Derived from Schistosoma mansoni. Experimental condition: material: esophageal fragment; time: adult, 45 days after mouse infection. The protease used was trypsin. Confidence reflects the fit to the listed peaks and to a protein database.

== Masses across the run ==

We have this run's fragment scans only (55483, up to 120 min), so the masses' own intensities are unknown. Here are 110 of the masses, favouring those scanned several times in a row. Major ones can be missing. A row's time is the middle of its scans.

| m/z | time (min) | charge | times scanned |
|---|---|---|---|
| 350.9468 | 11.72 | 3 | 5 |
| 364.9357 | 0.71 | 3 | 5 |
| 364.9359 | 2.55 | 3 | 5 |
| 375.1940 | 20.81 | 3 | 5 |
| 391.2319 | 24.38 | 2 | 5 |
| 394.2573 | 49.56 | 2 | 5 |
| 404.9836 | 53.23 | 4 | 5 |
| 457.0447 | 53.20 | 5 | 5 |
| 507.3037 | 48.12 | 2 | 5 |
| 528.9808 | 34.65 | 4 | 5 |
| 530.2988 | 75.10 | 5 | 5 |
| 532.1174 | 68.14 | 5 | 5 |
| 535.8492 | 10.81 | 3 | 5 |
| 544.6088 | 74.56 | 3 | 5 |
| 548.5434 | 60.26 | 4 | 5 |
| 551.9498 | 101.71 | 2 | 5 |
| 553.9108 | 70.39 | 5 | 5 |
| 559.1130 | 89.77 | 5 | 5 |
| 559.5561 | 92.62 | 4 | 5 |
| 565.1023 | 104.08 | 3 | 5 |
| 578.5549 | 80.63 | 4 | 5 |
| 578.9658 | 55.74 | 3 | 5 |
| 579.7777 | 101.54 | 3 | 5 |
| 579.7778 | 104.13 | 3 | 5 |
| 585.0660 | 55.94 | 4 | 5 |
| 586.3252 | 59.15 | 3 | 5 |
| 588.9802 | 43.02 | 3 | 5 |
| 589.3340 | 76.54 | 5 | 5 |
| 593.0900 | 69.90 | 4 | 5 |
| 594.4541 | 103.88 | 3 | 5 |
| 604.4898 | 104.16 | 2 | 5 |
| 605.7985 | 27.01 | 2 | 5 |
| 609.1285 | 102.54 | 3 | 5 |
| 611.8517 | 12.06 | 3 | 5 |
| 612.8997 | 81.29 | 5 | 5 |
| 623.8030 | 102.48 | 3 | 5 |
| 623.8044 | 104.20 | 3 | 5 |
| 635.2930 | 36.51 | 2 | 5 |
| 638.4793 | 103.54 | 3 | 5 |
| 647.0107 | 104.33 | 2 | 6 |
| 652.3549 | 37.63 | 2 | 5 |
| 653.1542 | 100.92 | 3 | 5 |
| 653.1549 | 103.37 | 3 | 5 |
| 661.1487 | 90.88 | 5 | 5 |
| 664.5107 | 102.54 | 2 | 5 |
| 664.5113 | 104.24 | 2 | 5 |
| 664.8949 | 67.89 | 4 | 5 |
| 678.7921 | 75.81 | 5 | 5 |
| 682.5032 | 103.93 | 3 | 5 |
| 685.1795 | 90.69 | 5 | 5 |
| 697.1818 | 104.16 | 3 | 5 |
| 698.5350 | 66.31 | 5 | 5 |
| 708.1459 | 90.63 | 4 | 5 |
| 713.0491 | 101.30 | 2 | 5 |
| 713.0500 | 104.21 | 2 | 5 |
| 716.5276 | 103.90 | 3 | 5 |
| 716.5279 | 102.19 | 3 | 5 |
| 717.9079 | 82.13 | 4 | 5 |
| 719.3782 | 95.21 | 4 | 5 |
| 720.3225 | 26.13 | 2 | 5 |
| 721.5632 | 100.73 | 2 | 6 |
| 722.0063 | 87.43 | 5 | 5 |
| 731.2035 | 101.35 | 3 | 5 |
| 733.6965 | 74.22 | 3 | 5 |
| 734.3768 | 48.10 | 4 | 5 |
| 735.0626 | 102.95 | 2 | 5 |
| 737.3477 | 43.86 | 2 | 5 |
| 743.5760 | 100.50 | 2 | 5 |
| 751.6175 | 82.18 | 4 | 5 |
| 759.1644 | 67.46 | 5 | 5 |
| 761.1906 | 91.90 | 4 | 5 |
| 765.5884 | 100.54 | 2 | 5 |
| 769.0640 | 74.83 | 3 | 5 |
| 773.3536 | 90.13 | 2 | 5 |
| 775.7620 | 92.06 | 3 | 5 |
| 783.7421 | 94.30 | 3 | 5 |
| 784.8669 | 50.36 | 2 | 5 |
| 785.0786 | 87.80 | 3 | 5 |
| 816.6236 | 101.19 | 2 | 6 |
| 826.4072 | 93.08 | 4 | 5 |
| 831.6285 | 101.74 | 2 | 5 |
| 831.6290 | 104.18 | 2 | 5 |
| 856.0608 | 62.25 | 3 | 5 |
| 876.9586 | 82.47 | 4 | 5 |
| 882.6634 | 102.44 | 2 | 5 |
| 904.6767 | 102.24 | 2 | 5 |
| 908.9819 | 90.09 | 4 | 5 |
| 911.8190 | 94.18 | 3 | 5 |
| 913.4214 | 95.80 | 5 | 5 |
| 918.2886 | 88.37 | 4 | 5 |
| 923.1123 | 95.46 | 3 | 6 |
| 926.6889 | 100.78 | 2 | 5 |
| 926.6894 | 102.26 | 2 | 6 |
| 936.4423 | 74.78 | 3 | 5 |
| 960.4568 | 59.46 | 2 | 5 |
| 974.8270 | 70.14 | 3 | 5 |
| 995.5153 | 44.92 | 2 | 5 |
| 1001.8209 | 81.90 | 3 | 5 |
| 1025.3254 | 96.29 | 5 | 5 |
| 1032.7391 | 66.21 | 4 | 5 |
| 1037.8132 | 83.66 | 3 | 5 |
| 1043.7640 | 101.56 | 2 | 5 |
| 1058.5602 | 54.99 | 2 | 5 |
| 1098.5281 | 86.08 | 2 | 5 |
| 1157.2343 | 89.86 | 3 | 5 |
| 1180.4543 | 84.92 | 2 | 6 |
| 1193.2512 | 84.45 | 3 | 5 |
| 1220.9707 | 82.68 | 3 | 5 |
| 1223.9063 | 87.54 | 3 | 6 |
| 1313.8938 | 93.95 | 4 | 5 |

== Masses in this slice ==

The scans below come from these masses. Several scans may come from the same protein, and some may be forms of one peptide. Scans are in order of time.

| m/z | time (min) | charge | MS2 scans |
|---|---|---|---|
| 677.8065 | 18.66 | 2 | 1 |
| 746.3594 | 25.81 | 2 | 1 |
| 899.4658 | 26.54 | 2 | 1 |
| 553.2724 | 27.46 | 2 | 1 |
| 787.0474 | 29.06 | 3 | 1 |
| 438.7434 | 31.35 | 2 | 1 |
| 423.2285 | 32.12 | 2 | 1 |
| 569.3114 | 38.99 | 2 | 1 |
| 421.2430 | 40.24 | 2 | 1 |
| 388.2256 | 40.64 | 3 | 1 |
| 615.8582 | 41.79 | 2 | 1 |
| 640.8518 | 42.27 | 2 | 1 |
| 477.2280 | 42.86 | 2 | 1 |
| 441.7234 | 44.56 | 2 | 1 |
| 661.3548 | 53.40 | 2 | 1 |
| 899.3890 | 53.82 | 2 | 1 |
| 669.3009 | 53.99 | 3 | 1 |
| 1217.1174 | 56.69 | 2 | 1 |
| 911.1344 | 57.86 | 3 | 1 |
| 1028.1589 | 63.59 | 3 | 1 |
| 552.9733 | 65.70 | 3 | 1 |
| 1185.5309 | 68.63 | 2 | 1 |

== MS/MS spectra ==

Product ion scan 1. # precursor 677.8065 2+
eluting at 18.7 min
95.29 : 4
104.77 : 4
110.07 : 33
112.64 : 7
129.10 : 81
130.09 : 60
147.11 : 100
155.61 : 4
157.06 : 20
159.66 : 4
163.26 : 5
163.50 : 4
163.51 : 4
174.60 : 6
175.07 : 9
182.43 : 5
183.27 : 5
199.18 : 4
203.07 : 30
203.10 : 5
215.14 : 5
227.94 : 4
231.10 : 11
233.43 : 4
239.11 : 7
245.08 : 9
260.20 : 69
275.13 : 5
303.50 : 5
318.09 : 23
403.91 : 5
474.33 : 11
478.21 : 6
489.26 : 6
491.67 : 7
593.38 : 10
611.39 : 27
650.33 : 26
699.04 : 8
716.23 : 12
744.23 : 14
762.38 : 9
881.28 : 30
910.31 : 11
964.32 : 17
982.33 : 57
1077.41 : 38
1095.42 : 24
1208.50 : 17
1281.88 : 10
Peak identities:
m/z 110.07: H immonium
m/z 129.10: y1-H2O
m/z 130.09: y1-NH3
m/z 147.11: y1
m/z 175.07: a2
m/z 203.07: b2
m/z 215.14: internal-TI
m/z 239.11: internal-HT
m/z 245.08: internal-DE
m/z 260.20: y2
m/z 275.13: internal-HH
m/z 318.09: b3
m/z 474.33: y4
m/z 489.26: internal-HHTI
m/z 491.67: b8^2
m/z 593.38: y5-H2O
m/z 611.39: y5
m/z 716.23: a6
m/z 744.23: b6
m/z 881.28: b7
m/z 964.32: b8-H2O
m/z 982.33: b8
m/z 1077.41: b9-H2O
m/z 1095.42: b9
m/z 1208.50: b10
Peptide candidates: {"SDDEC[Carbamidomethyl]HHTIIK": 0.99}
Protein: MIF4G domain-containing protein (G4VTK4)

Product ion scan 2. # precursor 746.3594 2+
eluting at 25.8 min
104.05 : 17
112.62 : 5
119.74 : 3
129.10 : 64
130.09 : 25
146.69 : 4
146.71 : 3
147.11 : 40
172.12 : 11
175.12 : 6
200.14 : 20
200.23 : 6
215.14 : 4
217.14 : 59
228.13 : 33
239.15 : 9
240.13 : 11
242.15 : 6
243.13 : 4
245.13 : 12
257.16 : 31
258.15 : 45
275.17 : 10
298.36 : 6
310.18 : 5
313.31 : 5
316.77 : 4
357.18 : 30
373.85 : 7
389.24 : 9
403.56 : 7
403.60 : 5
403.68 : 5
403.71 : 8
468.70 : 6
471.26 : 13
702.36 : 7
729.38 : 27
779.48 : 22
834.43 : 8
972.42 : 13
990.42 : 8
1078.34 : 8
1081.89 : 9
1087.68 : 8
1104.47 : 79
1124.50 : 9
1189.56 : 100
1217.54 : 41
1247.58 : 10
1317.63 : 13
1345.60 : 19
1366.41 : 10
Peak identities:
m/z 104.05: M immonium
m/z 129.10: y1-H2O
m/z 130.09: y1-NH3
m/z 147.11: y1
m/z 200.14: internal-NI-CO
m/z 215.14: internal-LE-CO
m/z 217.14: a2
m/z 228.13: internal-NI
m/z 242.15: internal-IQ
m/z 243.13: internal-LE
m/z 245.13: b2
m/z 257.16: y2-H2O
m/z 258.15: y2-NH3
m/z 275.17: y2
m/z 990.42: b8
m/z 1104.47: b9
m/z 1189.56: a10
m/z 1217.54: b10
m/z 1247.58: y10
m/z 1345.60: b11
Peptide candidates: {"MLEDDRETNIQK": 0.90}
Protein: MIF4G domain-containing protein (G4VTK4)

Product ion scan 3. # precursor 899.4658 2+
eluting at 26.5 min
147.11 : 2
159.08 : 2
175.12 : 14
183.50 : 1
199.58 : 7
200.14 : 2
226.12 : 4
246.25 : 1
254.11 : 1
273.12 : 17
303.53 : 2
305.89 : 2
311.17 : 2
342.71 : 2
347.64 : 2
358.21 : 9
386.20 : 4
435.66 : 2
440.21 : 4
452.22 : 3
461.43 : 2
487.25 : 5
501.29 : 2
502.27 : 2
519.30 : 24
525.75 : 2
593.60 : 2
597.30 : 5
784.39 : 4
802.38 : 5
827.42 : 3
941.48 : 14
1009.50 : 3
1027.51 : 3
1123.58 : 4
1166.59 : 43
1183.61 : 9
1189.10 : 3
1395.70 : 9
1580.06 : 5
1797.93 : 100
Peak identities:
m/z 159.08: b2
m/z 175.12: y1
m/z 226.12: internal-QP
m/z 273.12: b3
m/z 358.21: a4
m/z 386.20: b4
m/z 440.21: internal-PQVD
m/z 487.25: b5
m/z 501.29: y4-H2O
m/z 502.27: y4-NH3
m/z 519.30: y4
m/z 597.30: b6-H2O
m/z 941.48: y8-NH3
m/z 1166.59: y10-NH3
m/z 1183.61: y10
m/z 1395.70: y12-NH3
m/z 1797.93: precursor
Peptide candidates: {"SANITQPQPQVDTSRR": 0.90}
Protein: MIF4G domain-containing protein (G4VTK4)

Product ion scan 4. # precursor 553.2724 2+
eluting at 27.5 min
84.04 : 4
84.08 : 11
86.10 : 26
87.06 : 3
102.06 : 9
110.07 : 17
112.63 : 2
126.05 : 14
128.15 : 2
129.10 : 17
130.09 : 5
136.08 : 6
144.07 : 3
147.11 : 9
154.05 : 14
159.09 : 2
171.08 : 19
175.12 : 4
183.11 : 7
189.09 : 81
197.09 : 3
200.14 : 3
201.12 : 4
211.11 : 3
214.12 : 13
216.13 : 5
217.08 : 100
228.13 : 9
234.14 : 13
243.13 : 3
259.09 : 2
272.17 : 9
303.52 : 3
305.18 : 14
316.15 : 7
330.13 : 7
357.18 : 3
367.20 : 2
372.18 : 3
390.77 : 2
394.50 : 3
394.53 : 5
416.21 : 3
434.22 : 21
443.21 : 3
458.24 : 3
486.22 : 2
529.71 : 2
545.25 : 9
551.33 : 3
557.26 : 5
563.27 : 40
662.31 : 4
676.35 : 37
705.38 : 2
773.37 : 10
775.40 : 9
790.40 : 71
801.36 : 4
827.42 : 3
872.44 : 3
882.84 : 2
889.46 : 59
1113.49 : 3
Peak identities:
m/z 84.04: E-H2O immonium
m/z 84.08: K-NH3 immonium
m/z 86.10: L/I immonium
m/z 87.06: N immonium
m/z 102.06: E immonium
m/z 129.10: y1-H2O
m/z 130.09: y1-NH3
m/z 147.11: y1
m/z 189.09: a2
m/z 200.14: internal-NL-CO
m/z 214.12: internal-VN
m/z 216.13: y2-H2O
m/z 217.08: b2
m/z 228.13: internal-NL
m/z 234.14: y2
m/z 243.13: internal-LE
m/z 259.09: internal-EE
m/z 305.18: y3
m/z 316.15: b3
m/z 330.13: internal-EEA
m/z 357.18: internal-NLE
m/z 372.18: internal-LEE
m/z 416.21: y4-H2O
m/z 434.22: y4
m/z 443.21: internal-LEEA
m/z 486.22: internal-NLEE
m/z 545.25: y5-H2O
m/z 563.27: y5
m/z 676.35: y6
m/z 773.37: y7-NH3
m/z 790.40: y7
m/z 801.36: b7
m/z 872.44: y8-NH3
m/z 889.46: y8
Peptide candidates: {"SEVNLEEASK": 0.99}
Protein: MIF4G domain-containing protein (G4VTK4)

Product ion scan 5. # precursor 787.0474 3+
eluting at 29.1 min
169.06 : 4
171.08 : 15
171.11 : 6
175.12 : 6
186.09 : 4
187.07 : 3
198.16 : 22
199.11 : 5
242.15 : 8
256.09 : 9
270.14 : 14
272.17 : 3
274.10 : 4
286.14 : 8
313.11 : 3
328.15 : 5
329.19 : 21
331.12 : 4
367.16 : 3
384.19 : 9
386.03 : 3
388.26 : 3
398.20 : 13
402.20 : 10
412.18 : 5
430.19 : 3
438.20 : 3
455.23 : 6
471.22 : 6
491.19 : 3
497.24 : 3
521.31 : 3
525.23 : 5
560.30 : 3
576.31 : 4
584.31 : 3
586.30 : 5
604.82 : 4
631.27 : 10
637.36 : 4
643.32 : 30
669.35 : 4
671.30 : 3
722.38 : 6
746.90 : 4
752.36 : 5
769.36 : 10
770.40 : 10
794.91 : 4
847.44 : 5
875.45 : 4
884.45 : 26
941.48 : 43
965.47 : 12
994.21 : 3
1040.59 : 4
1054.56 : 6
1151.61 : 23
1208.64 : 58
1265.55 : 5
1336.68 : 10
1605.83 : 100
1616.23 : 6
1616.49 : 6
Peak identities: no assignments
Peptide candidates: no confident match

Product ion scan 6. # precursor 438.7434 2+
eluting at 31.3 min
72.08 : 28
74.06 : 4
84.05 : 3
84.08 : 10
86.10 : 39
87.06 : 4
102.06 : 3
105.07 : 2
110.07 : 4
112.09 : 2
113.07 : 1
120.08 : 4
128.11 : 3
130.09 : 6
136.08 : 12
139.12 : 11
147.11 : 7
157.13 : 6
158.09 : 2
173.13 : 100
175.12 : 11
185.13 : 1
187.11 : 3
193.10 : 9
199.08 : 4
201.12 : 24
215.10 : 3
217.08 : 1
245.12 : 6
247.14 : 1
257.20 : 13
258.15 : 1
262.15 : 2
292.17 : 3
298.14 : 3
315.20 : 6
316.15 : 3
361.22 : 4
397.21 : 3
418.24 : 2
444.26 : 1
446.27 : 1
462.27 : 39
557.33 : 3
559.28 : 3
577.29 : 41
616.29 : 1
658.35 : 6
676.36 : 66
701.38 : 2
Peak identities:
m/z 72.08: V immonium
m/z 74.06: T immonium
m/z 86.10: L/I immonium
m/z 112.09: R-NH3 immonium
m/z 158.09: y1-NH3
m/z 173.13: a2
m/z 175.12: y1
m/z 187.11: internal-VS
m/z 201.12: b2
m/z 215.10: internal-VD
m/z 217.08: internal-DT
m/z 245.12: y2-NH3
m/z 262.15: y2
m/z 298.14: internal-VDT-H2O
m/z 316.15: internal-VDT
m/z 361.22: y3
m/z 397.21: b4-H2O
m/z 444.26: y4-H2O
m/z 462.27: y4
m/z 559.28: y5-H2O
m/z 577.29: y5
m/z 658.35: y6-H2O
m/z 676.36: y6
Peptide candidates: {"SIVDTVSR": 0.99}
Protein: MIF4G domain-containing protein (G4VTK4)

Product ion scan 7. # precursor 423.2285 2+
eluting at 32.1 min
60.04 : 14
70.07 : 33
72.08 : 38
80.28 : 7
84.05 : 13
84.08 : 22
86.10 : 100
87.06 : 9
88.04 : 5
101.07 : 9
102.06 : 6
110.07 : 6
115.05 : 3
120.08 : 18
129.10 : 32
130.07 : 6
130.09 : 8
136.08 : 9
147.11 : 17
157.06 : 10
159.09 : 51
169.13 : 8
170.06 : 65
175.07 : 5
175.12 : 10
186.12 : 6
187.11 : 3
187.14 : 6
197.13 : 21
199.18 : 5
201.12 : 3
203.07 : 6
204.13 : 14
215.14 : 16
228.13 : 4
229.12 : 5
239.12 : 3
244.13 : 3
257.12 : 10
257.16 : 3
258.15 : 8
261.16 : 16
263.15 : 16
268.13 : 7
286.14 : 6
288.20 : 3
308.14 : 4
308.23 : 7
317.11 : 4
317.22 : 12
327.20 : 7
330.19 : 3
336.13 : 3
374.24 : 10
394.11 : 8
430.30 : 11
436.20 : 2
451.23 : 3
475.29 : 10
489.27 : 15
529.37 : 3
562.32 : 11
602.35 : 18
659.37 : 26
Peak identities:
m/z 60.04: S immonium
m/z 70.07: P immonium
m/z 84.08: K-NH3 immonium
m/z 86.10: L/I immonium
m/z 87.06: N immonium
m/z 129.10: y1-H2O
m/z 130.09: y1-NH3
m/z 147.11: y1
m/z 159.09: W immonium
m/z 244.13: y2-NH3
m/z 261.16: y2
m/z 268.13: internal-PST-H2O
m/z 286.14: internal-PST
m/z 330.19: y6^2
m/z 374.24: y3
m/z 475.29: y4
m/z 562.32: y5
m/z 659.37: y6
Peptide candidates: {"WPSTINK": 0.99}
Protein: FHA domain-containing protein (A0A3Q0KGF2)

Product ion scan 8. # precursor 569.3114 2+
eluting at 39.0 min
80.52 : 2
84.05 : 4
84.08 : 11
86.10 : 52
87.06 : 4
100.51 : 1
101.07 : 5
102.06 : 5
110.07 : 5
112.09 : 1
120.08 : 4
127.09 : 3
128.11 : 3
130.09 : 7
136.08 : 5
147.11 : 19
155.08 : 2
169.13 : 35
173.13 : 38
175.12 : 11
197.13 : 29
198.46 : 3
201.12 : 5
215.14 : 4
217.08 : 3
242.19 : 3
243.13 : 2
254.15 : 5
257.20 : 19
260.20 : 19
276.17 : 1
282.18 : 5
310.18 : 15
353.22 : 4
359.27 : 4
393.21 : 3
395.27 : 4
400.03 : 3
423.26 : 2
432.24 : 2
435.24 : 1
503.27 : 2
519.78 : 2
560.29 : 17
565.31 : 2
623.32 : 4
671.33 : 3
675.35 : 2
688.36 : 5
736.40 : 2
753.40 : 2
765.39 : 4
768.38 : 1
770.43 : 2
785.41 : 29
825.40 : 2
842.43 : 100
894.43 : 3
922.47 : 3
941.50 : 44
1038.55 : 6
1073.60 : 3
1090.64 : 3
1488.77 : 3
Peak identities:
m/z 84.05: Q-NH3 immonium
m/z 101.07: Q immonium
m/z 112.09: R-NH3 immonium
m/z 127.09: internal-GP-CO
m/z 155.08: internal-GP
m/z 169.13: a2
m/z 175.12: y1
m/z 197.13: b2
m/z 254.15: internal-PVG
m/z 353.22: b4
m/z 393.21: y7^2
m/z 432.24: y3
m/z 503.27: y4
m/z 519.78: y10^2
m/z 560.29: y5
m/z 671.33: y6-NH3
m/z 688.36: y6
m/z 768.38: y7-NH3
m/z 785.41: y7
m/z 825.40: y8-NH3
m/z 842.43: y8
m/z 941.50: y9
m/z 1038.55: y10
Peptide candidates: {"VPVGPQGAWAR": 0.99}
Protein: MIF4G domain-containing protein (G4VTK4)

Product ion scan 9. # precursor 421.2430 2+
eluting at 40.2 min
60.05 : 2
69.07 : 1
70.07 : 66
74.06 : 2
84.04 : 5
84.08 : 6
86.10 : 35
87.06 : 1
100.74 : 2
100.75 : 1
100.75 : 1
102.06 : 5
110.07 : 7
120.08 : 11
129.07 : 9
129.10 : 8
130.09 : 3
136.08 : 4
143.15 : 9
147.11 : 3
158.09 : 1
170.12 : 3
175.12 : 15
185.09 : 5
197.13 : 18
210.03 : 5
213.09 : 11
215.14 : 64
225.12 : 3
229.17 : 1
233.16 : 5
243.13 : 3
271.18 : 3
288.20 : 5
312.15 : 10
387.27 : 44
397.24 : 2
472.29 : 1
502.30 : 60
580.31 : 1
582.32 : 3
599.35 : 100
Peak identities:
m/z 70.07: P immonium
m/z 84.04: E-H2O immonium
m/z 86.10: L/I immonium
m/z 102.06: a1
m/z 158.09: y1-NH3
m/z 175.12: y1
m/z 185.09: internal-PD-CO
m/z 213.09: internal-PD
m/z 215.14: a2
m/z 225.12: b2-H2O
m/z 243.13: b2
m/z 271.18: y2-NH3
m/z 288.20: y2
m/z 312.15: internal-PDV
m/z 387.27: y3
m/z 502.30: y4
m/z 582.32: y5-NH3
m/z 599.35: y5
Peptide candidates: {"EIPDVIR": 0.99}
Protein: Fragile X related 2, frx2 (A0A3Q0KCP9)

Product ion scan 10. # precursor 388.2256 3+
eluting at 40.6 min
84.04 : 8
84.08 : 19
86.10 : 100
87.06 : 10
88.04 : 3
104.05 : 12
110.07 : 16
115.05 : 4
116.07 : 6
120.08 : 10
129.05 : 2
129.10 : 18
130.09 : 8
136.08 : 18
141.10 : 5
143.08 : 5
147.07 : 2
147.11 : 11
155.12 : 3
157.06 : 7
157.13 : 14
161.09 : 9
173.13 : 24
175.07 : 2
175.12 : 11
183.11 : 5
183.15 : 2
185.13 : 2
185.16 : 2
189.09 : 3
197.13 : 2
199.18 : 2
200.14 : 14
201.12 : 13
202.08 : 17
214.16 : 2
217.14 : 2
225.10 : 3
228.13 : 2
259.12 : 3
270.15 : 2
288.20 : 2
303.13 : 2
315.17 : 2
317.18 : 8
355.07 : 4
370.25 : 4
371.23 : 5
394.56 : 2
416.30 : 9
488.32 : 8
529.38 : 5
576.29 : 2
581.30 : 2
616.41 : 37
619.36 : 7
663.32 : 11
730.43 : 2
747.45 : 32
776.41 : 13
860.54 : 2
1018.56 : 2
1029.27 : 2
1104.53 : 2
Peak identities:
m/z 84.08: K-NH3 immonium
m/z 86.10: L/I immonium
m/z 87.06: N immonium
m/z 104.05: M immonium
m/z 129.10: y1-H2O
m/z 130.09: y1-NH3
m/z 147.11: y1
m/z 161.09: a2
m/z 173.13: internal-SI-CO
m/z 183.11: internal-SI-H2O
m/z 189.09: b2
m/z 200.14: y3-NH3^2
m/z 201.12: internal-SI
m/z 202.08: internal-SN
m/z 228.13: internal-NI
m/z 303.13: b3
m/z 315.17: internal-SNI
m/z 416.30: y3
m/z 529.38: y4
m/z 616.41: y5
m/z 730.43: y6-NH3
m/z 747.45: y6
m/z 860.54: y7
Peptide candidates: {"TSNIMSIIRK": 0.99}
Protein: Fragile X related 2, frx2 (A0A3Q0KCP9)

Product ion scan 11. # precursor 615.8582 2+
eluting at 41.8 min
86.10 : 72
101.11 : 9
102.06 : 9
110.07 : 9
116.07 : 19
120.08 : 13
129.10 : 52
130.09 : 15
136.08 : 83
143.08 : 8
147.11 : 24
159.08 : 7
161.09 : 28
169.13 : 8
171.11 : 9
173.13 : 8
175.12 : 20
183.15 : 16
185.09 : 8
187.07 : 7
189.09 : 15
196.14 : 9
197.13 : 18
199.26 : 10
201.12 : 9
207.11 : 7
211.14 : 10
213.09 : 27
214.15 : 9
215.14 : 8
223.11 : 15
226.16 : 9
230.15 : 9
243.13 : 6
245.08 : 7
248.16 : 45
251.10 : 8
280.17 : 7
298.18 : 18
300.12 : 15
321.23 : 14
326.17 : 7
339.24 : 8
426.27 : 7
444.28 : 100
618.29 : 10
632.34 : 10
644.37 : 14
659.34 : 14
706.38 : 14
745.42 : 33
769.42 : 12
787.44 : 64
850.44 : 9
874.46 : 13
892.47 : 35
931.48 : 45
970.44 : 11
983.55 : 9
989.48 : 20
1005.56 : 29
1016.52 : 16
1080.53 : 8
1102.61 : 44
Peak identities:
m/z 86.10: L/I immonium
m/z 101.11: a1
m/z 120.08: F immonium
m/z 129.10: y1-H2O
m/z 130.09: y1-NH3
m/z 147.11: y1
m/z 169.13: internal-PV-CO
m/z 173.13: internal-LS-CO
m/z 183.15: internal-PL-CO
m/z 185.09: internal-DP-CO
m/z 197.13: internal-PV
m/z 201.12: internal-LS
m/z 211.14: internal-PL
m/z 213.09: internal-DP
m/z 226.16: b2
m/z 230.15: y2-H2O
m/z 248.16: y2
m/z 280.17: internal-PLS-H2O
m/z 298.18: internal-PLS
m/z 321.23: b3-H2O
m/z 339.24: b3
m/z 426.27: b4
m/z 444.28: y4
m/z 659.34: internal-PLSVFD
m/z 706.38: y6
m/z 769.42: b7-H2O
m/z 787.44: b7
m/z 874.46: y8-H2O
m/z 892.47: y8
m/z 983.55: b9
m/z 1005.56: y9
m/z 1102.61: y10
Peptide candidates: {"KPLSVFDPVTK": 0.99}
Protein: MIF4G domain-containing protein (G4VTK4)

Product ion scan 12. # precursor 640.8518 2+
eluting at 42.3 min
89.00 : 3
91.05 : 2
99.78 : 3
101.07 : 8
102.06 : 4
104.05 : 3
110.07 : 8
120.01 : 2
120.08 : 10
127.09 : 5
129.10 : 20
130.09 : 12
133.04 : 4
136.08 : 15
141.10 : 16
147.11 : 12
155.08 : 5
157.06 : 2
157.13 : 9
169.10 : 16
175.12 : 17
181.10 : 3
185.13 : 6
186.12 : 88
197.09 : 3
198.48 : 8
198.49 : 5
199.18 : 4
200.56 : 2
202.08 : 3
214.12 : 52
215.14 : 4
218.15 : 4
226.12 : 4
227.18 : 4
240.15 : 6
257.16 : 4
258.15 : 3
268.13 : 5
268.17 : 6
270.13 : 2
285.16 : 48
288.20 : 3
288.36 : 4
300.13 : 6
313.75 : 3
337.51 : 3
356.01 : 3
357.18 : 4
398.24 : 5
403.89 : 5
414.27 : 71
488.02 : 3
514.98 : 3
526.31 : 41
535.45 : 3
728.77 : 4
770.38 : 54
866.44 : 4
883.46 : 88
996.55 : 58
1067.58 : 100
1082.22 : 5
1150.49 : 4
Peak identities:
m/z 102.06: E immonium
m/z 110.07: H immonium
m/z 157.13: internal-AL-CO
m/z 175.12: y1
m/z 185.13: internal-AL
m/z 186.12: a2
m/z 197.09: b2-NH3
m/z 199.18: internal-LL-CO
m/z 214.12: b2
m/z 227.18: internal-LL
m/z 257.16: a3
m/z 268.13: b3-NH3
m/z 285.16: b3
m/z 288.20: y2
m/z 398.24: b4
m/z 526.31: y4
m/z 770.38: y6
m/z 866.44: y7-NH3
m/z 883.46: y7
m/z 996.55: y8
m/z 1067.58: y9
Peptide candidates: {"NVALLEDTHLR": 0.99}
Protein: Fragile X related 2, frx2 (A0A3Q0KCP9)

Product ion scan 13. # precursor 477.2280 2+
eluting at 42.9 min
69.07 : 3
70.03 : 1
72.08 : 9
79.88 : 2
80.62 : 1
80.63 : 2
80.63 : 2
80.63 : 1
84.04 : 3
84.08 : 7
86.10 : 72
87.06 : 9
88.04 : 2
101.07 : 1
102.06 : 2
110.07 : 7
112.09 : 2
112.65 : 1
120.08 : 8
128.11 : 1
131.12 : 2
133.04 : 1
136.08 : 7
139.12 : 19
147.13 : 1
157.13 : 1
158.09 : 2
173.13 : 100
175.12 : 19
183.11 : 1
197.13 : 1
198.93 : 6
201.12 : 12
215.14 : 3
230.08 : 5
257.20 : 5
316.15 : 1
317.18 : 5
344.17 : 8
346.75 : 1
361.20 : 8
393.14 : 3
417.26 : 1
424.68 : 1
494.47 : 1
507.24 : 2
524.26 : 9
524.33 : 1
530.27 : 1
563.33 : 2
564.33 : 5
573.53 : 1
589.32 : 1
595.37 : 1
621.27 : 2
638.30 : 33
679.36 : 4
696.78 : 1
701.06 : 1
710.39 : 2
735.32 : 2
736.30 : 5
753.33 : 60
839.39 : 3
Peak identities:
m/z 86.10: L/I immonium
m/z 87.06: N immonium
m/z 88.04: D immonium
m/z 112.09: R-NH3 immonium
m/z 136.08: Y immonium
m/z 158.09: y1-NH3
m/z 173.13: a2
m/z 175.12: y1
m/z 183.11: b2-H2O
m/z 201.12: b2
m/z 230.08: internal-DN
m/z 316.15: b3
m/z 344.17: y2-NH3
m/z 361.20: y2
m/z 393.14: internal-DNY
m/z 507.24: y3-NH3
m/z 524.26: y3
m/z 621.27: y4-NH3
m/z 638.30: y4
m/z 735.32: y5-H2O
m/z 736.30: y5-NH3
m/z 753.33: y5
Peptide candidates: {"SLDNYWR": 0.99}
Protein: MIF4G domain-containing protein (G4VTK4)

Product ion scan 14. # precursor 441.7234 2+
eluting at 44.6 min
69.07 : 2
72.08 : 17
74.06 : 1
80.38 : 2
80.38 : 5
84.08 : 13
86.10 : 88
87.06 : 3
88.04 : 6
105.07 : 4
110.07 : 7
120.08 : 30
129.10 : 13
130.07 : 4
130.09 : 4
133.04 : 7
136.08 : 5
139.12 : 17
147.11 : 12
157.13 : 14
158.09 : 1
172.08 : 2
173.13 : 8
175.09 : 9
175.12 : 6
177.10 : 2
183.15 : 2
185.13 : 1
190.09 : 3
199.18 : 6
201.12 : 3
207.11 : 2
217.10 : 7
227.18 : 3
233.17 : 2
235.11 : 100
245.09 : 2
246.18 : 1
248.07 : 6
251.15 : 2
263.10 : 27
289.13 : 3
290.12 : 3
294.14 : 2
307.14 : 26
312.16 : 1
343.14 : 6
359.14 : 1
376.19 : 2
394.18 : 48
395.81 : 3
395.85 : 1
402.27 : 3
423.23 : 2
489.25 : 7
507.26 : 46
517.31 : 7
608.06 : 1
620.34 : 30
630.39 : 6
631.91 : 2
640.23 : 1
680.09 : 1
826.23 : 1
Peak identities:
m/z 84.08: K-NH3 immonium
m/z 86.10: L/I immonium
m/z 88.04: a1
m/z 120.08: F immonium
m/z 129.10: y1-H2O
m/z 130.09: y1-NH3
m/z 133.04: C(cam) immonium
m/z 147.11: y1
m/z 173.13: internal-LS-CO
m/z 199.18: internal-IL-CO
m/z 201.12: internal-LS
m/z 227.18: internal-IL
m/z 235.11: a2
m/z 245.09: b2-H2O
m/z 248.07: internal-SC[Carbamidomethyl]
m/z 263.10: b2
m/z 289.13: y2-H2O
m/z 290.12: y2-NH3
m/z 307.14: y2
m/z 376.19: b3
m/z 394.18: y3
m/z 489.25: y4-H2O
m/z 507.26: y4
m/z 620.34: y5
Peptide candidates: {"DFILSC[Carbamidomethyl]K": 0.99}
Protein: MIF4G domain-containing protein (G4VTK4)

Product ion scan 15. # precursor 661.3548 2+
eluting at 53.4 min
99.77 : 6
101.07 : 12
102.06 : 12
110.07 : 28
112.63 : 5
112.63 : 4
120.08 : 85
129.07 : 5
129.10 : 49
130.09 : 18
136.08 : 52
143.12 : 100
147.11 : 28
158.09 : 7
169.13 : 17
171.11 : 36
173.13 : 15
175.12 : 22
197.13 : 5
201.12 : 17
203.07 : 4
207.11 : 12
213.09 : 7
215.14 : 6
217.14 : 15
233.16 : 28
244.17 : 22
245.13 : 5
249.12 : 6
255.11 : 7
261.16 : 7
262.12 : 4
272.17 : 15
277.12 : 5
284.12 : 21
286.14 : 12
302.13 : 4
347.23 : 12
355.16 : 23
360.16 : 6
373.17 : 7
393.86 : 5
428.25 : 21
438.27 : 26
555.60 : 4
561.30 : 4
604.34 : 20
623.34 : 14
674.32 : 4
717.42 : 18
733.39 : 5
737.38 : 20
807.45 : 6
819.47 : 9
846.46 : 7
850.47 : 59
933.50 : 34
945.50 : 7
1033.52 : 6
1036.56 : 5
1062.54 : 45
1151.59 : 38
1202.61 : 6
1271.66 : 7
Peak identities:
m/z 102.06: E immonium
m/z 120.08: F immonium
m/z 129.10: y1-H2O
m/z 130.09: y1-NH3
m/z 143.12: a2
m/z 147.11: y1
m/z 171.11: b2
m/z 173.13: internal-TV-CO
m/z 201.12: internal-TV
m/z 203.07: internal-DS
m/z 249.12: internal-FE-CO
m/z 262.12: internal-NF
m/z 277.12: internal-FE
m/z 284.12: internal-VDS-H2O
m/z 286.14: b3
m/z 302.13: internal-VDS
m/z 347.23: y3
m/z 355.16: b4-H2O
m/z 373.17: b4
m/z 623.34: y5
m/z 737.38: y6
m/z 850.47: y7
m/z 1036.56: y9
m/z 1151.59: y10
Peptide candidates: {"AVDSVLNFETVK": 0.99}
Protein: ATP-binding cassette sub-family B member 6 (A0A5K4F3Y0)

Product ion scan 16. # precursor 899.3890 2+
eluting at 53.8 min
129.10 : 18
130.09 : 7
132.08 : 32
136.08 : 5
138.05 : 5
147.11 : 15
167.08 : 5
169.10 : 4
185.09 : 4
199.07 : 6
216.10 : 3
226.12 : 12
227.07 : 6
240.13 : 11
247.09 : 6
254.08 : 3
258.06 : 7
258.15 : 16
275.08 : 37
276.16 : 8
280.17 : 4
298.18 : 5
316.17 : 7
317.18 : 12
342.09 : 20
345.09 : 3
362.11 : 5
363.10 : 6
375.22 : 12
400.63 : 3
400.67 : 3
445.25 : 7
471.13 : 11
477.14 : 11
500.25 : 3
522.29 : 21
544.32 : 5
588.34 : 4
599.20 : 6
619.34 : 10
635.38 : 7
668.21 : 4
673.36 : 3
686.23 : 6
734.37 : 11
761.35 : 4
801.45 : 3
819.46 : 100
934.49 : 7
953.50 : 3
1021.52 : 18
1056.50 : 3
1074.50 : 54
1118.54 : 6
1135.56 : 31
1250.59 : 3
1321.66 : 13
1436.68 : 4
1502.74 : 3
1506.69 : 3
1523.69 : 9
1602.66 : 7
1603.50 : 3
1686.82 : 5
Peak identities:
m/z 129.10: y1-H2O
m/z 130.09: y1-NH3
m/z 147.11: y1
m/z 167.08: internal-PS-H2O
m/z 185.09: internal-PS
m/z 247.09: a2
m/z 258.06: b2-NH3
m/z 258.15: y2-H2O
m/z 275.08: b2
m/z 276.16: y2
m/z 280.17: internal-PSL-H2O
m/z 298.18: internal-PSL
m/z 345.09: b3-NH3
m/z 362.11: b3
m/z 363.10: internal-C[Carbamidomethyl]SD
m/z 375.22: y3
m/z 445.25: internal-PSLF
m/z 477.14: b4
m/z 522.29: y4
m/z 544.32: internal-PSLFV
m/z 635.38: y5
m/z 673.36: internal-PSLFVE
m/z 801.45: y7-H2O
m/z 819.46: y7
m/z 934.49: y8
m/z 1021.52: y9
m/z 1118.54: y10-NH3
m/z 1135.56: y10
m/z 1436.68: y12
m/z 1506.69: y13-NH3
m/z 1523.69: y13
Peptide candidates: {"NC[Carbamidomethyl]SDWNSDPSLFVEK": 0.99}
Protein: Fragile X related 2, frx2 (A0A3Q0KCP9)

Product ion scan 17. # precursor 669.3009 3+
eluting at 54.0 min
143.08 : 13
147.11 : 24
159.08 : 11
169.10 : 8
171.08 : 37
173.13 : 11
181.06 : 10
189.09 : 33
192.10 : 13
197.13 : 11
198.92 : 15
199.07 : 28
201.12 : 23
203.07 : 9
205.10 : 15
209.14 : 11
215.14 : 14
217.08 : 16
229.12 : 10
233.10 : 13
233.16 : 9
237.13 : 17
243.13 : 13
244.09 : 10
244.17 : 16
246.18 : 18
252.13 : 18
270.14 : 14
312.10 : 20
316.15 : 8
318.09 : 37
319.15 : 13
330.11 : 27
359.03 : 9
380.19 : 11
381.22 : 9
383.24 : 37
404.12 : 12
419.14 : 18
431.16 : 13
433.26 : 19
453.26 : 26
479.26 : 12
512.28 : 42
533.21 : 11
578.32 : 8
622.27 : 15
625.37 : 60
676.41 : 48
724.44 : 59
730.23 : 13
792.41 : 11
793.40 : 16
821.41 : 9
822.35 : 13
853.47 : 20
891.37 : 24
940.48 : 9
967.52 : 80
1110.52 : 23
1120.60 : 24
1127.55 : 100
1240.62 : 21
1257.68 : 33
Peak identities:
m/z 147.11: y1
m/z 189.09: a2
m/z 199.07: b2-H2O
m/z 201.12: internal-DL-CO
m/z 203.07: internal-SD
m/z 205.10: internal-MT-CO
m/z 209.14: internal-HV-CO
m/z 215.14: internal-LE-CO
m/z 217.08: b2
m/z 229.12: internal-DL
m/z 233.10: internal-MT
m/z 237.13: internal-HV
m/z 243.13: internal-LE
m/z 244.09: internal-NE
m/z 246.18: y2
m/z 318.09: internal-SDD
m/z 330.11: b3-H2O
m/z 380.19: internal-LEH
m/z 383.24: y3
m/z 404.12: internal-C[Carbamidomethyl]NE
m/z 419.14: internal-TSDD
m/z 431.16: b4-H2O
m/z 479.26: internal-VLEH
m/z 512.28: y4
m/z 625.37: y5
m/z 724.44: y6
m/z 853.47: y7
m/z 967.52: y8
m/z 1110.52: y9-NH3
m/z 1127.55: y9
m/z 1240.62: y10
Peptide candidates: {"ESMTSDDLC[Carbamidomethyl]NEVLEHVK": 0.99}
Protein: MIF4G domain-containing protein (G4VTK4)

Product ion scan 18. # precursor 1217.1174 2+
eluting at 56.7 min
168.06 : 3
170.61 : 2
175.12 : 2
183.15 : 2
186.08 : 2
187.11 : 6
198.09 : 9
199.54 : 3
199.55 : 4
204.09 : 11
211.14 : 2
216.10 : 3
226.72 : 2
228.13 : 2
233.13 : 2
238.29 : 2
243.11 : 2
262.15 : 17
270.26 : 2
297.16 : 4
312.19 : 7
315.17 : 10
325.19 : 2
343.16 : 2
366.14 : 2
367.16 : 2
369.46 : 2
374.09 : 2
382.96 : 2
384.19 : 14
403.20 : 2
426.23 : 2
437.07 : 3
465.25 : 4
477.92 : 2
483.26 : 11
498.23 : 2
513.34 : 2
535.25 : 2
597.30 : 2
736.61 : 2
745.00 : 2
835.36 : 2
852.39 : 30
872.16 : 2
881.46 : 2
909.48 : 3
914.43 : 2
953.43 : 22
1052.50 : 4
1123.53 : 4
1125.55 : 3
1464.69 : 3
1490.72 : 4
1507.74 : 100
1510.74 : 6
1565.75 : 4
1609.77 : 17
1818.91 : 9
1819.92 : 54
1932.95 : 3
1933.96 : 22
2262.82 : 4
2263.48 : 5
Peak identities:
m/z 175.12: y1
m/z 183.15: internal-PL-CO
m/z 187.11: b2
m/z 198.09: internal-QS-H2O
m/z 211.14: internal-PL
m/z 216.10: internal-QS
m/z 228.13: internal-VQ
m/z 262.15: y2
m/z 297.16: b3-H2O
m/z 312.19: internal-PLT
m/z 315.17: b3
m/z 325.19: internal-NPL
m/z 384.19: b4-H2O
m/z 426.23: internal-NPLT
m/z 483.26: b5-H2O
m/z 597.30: b6-H2O
m/z 835.36: y7-NH3
m/z 852.39: y7
m/z 953.43: y8
m/z 1052.50: y9
m/z 1123.53: y10
m/z 1490.72: y14-NH3
m/z 1507.74: y14
m/z 1818.91: y17
m/z 1932.95: y18
Peptide candidates: {"SVQSVNPLTPSSLAVTPQSYDSR": 0.99}
Protein: MIF4G domain-containing protein (G4VTK4)

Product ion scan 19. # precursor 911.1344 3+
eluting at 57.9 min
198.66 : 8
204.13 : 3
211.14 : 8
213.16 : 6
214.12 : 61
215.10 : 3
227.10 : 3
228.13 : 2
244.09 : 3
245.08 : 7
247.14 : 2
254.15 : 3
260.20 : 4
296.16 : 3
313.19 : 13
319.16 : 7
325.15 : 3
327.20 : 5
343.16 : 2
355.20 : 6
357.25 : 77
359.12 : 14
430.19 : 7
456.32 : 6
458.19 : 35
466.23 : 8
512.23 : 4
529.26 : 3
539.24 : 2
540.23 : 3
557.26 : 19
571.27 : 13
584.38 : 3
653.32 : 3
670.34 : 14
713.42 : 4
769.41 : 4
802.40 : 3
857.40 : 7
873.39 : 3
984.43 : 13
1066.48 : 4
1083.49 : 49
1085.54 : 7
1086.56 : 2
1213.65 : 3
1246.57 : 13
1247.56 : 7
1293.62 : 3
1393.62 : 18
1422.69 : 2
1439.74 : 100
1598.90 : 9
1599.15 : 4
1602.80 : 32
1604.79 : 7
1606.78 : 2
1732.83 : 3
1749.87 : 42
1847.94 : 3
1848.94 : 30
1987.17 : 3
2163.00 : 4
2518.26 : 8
Peak identities:
m/z 211.14: internal-PI
m/z 213.16: internal-VI
m/z 214.12: b2
m/z 215.10: internal-VD
m/z 227.10: internal-PE
m/z 228.13: internal-QV
m/z 244.09: internal-EN
m/z 245.08: internal-DE
m/z 247.14: internal-VF
m/z 260.20: y2
m/z 296.16: b3-NH3
m/z 313.19: b3
m/z 325.15: internal-ENV-H2O
m/z 327.20: internal-NVI
m/z 343.16: internal-ENV
m/z 355.20: internal-PEK
m/z 357.25: y3
m/z 359.12: internal-DEN
m/z 456.32: y4
m/z 458.19: internal-VDEN
m/z 529.26: a5
m/z 539.24: b5-H2O
m/z 540.23: b5-NH3
m/z 557.26: b5
m/z 584.38: y5
m/z 713.42: y6
m/z 1085.54: y9
m/z 1213.65: y10
m/z 1439.74: y12
m/z 1602.80: y13
m/z 1732.83: y14-NH3
m/z 1749.87: y14
m/z 1848.94: y15
m/z 2518.26: y21
Peptide candidates: {"NVVDENVIVFYPEKNEEEQVPIK": 0.99}
Protein: Fragile X related 2, frx2 (A0A3Q0KCP9)

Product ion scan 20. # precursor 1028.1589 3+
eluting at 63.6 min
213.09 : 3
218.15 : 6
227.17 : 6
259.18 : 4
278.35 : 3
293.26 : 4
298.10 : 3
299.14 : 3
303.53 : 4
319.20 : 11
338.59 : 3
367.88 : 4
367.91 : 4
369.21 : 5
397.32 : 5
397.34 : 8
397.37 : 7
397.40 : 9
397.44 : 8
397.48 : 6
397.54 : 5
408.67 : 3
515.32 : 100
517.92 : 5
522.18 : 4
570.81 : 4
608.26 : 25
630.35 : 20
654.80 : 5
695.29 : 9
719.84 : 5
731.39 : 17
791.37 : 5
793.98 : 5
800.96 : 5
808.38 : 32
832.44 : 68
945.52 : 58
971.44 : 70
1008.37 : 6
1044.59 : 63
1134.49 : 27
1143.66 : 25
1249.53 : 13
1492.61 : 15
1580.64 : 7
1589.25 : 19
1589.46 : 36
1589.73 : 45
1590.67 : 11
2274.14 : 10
Peak identities:
m/z 213.09: internal-DP
m/z 218.15: y2
m/z 298.10: b2
m/z 319.20: y3
m/z 369.21: internal-PVTA
m/z 515.32: y5
m/z 522.18: internal-YDNE
m/z 608.26: b6
m/z 630.35: y6
m/z 695.29: b7
m/z 731.39: y7
m/z 808.38: b8
m/z 832.44: y8
m/z 945.52: y9
m/z 971.44: b9
m/z 1044.59: y10
m/z 1134.49: b10
m/z 1143.66: y11
m/z 1249.53: b11
m/z 1492.61: b13
Peptide candidates: {"HC[Carbamidomethyl]GGPVSLYYDNESSC[Carbamidomethyl]LVVLTTDPVTAK": 0.99}
Protein: Fragile X related 2, frx2 (A0A3Q0KCP9)

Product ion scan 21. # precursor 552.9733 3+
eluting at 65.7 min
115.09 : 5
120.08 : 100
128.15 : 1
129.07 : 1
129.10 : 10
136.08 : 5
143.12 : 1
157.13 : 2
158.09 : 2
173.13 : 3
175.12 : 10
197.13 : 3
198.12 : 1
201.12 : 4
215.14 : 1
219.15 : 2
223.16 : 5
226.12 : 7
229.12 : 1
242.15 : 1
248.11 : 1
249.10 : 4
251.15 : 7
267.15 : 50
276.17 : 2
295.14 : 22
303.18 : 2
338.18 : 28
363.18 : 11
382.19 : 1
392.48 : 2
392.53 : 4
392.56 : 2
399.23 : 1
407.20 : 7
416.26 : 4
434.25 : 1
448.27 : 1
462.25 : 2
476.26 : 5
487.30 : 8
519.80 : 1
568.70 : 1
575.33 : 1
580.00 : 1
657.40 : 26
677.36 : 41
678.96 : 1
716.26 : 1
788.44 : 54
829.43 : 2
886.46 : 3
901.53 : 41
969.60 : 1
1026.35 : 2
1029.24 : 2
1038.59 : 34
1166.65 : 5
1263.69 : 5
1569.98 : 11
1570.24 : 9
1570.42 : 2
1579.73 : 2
Peak identities:
m/z 120.08: F immonium
m/z 129.07: internal-GA
m/z 158.09: y1-NH3
m/z 175.12: y1
m/z 197.13: internal-VP
m/z 198.12: internal-PQ-CO
m/z 223.16: internal-HL-CO
m/z 226.12: internal-PQ
m/z 242.15: internal-GLA
m/z 251.15: internal-HL
m/z 267.15: a2
m/z 295.14: b2
m/z 303.18: y3
m/z 363.18: internal-PQH
m/z 382.19: internal-HLM
m/z 399.23: y4-NH3
m/z 416.26: y4
m/z 462.25: internal-VPQH
m/z 476.26: internal-PQHL
m/z 487.30: y5
m/z 519.80: y10^2
m/z 657.40: y7
m/z 788.44: y8
m/z 901.53: y9
m/z 1038.59: y10
m/z 1166.65: y11
m/z 1263.69: y12
Peptide candidates: {"FFVPQHLMGLAIGAR": 0.99}
Protein: Fragile X related 2, frx2 (A0A3Q0KCP9)

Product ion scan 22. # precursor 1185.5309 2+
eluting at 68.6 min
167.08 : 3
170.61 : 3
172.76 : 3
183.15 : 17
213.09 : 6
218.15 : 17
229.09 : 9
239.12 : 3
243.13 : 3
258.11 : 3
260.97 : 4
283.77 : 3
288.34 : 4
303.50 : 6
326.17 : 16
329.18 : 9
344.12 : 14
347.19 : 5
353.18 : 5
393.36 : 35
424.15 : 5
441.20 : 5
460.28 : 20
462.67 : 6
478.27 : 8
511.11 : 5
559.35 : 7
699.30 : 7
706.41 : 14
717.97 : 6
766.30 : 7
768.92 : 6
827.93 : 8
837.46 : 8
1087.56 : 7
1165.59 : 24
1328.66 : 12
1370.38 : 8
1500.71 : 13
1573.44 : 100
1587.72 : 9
Peak identities:
m/z 218.15: y2
m/z 229.09: b2
m/z 258.11: internal-GEA
m/z 326.17: internal-DPI
m/z 329.18: y3-H2O
m/z 344.12: b3
m/z 347.19: y3
m/z 424.15: b4-NH3
m/z 441.20: internal-DPID
m/z 460.28: y4
m/z 559.35: y5
m/z 706.41: y6
m/z 766.30: b7-NH3
m/z 837.46: y7
m/z 1165.59: y11
m/z 1328.66: y12
m/z 1500.71: y14
Peptide candidates: {"NNDPIDNSGDYGEAAMFVIEAK": 0.99}
Protein: Fragile X related 2, frx2 (A0A3Q0KCP9)

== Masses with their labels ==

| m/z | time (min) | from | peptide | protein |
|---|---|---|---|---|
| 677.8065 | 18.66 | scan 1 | SDDEC[Carbamidomethyl]HHTIIK | MIF4G domain-containing protein (G4VTK4) |
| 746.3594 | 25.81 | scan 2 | MLEDDRETNIQK | MIF4G domain-containing protein (G4VTK4) |
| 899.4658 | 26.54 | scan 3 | SANITQPQPQVDTSRR | MIF4G domain-containing protein (G4VTK4) |
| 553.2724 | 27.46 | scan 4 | SEVNLEEASK | MIF4G domain-containing protein (G4VTK4) |
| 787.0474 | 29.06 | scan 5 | unknown | - |
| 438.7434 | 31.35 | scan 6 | SIVDTVSR | MIF4G domain-containing protein (G4VTK4) |
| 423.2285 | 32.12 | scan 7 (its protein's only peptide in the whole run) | WPSTINK | FHA domain-containing protein (A0A3Q0KGF2) (rests on one peptide) |
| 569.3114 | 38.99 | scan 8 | VPVGPQGAWAR | MIF4G domain-containing protein (G4VTK4) |
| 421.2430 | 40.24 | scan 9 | EIPDVIR | Fragile X related 2, frx2 (A0A3Q0KCP9) |
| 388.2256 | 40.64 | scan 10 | TSNIMSIIRK | Fragile X related 2, frx2 (A0A3Q0KCP9) |
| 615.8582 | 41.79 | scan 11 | KPLSVFDPVTK | MIF4G domain-containing protein (G4VTK4) |
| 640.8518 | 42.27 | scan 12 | NVALLEDTHLR | Fragile X related 2, frx2 (A0A3Q0KCP9) |
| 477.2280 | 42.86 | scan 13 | SLDNYWR | MIF4G domain-containing protein (G4VTK4) |
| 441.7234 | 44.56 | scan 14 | DFILSC[Carbamidomethyl]K | MIF4G domain-containing protein (G4VTK4) |
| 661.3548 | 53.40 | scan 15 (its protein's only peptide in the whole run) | AVDSVLNFETVK | ATP-binding cassette sub-family B member 6 (A0A5K4F3Y0) (rests on one peptide) |
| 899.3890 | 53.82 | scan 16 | NC[Carbamidomethyl]SDWNSDPSLFVEK | Fragile X related 2, frx2 (A0A3Q0KCP9) |
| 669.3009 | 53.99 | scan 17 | ESMTSDDLC[Carbamidomethyl]NEVLEHVK | MIF4G domain-containing protein (G4VTK4) |
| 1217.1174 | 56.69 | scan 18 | SVQSVNPLTPSSLAVTPQSYDSR | MIF4G domain-containing protein (G4VTK4) |
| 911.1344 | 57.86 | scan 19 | NVVDENVIVFYPEKNEEEQVPIK | Fragile X related 2, frx2 (A0A3Q0KCP9) |
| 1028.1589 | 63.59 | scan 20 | HC[Carbamidomethyl]GGPVSLYYDNESSC[Carbamidomethyl]LVVLTTDPVTAK | Fragile X related 2, frx2 (A0A3Q0KCP9) |
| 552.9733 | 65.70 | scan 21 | FFVPQHLMGLAIGAR | Fragile X related 2, frx2 (A0A3Q0KCP9) |
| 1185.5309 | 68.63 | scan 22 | NNDPIDNSGDYGEAAMFVIEAK | Fragile X related 2, frx2 (A0A3Q0KCP9) |

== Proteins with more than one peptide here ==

- Scans 1, 2, 3, 4, 6, 8, 11, 13, 14, 17 and 18: 11 peptides of MIF4G domain-containing protein (G4VTK4). These scans cover residues 134-154, 212-228, 263-269, 274-280, 454-465, 566-581, 600-622, 662-672 and 698-716 of its 1013 residues.
- Scans 9, 10, 12, 16, 19, 20, 21 and 22: 8 peptides of Fragile X related 2, frx2 (A0A3Q0KCP9). These scans cover residues 20-42, 201-239, 274-303, 312-318, 331-352 and 386-395 of its 777 residues.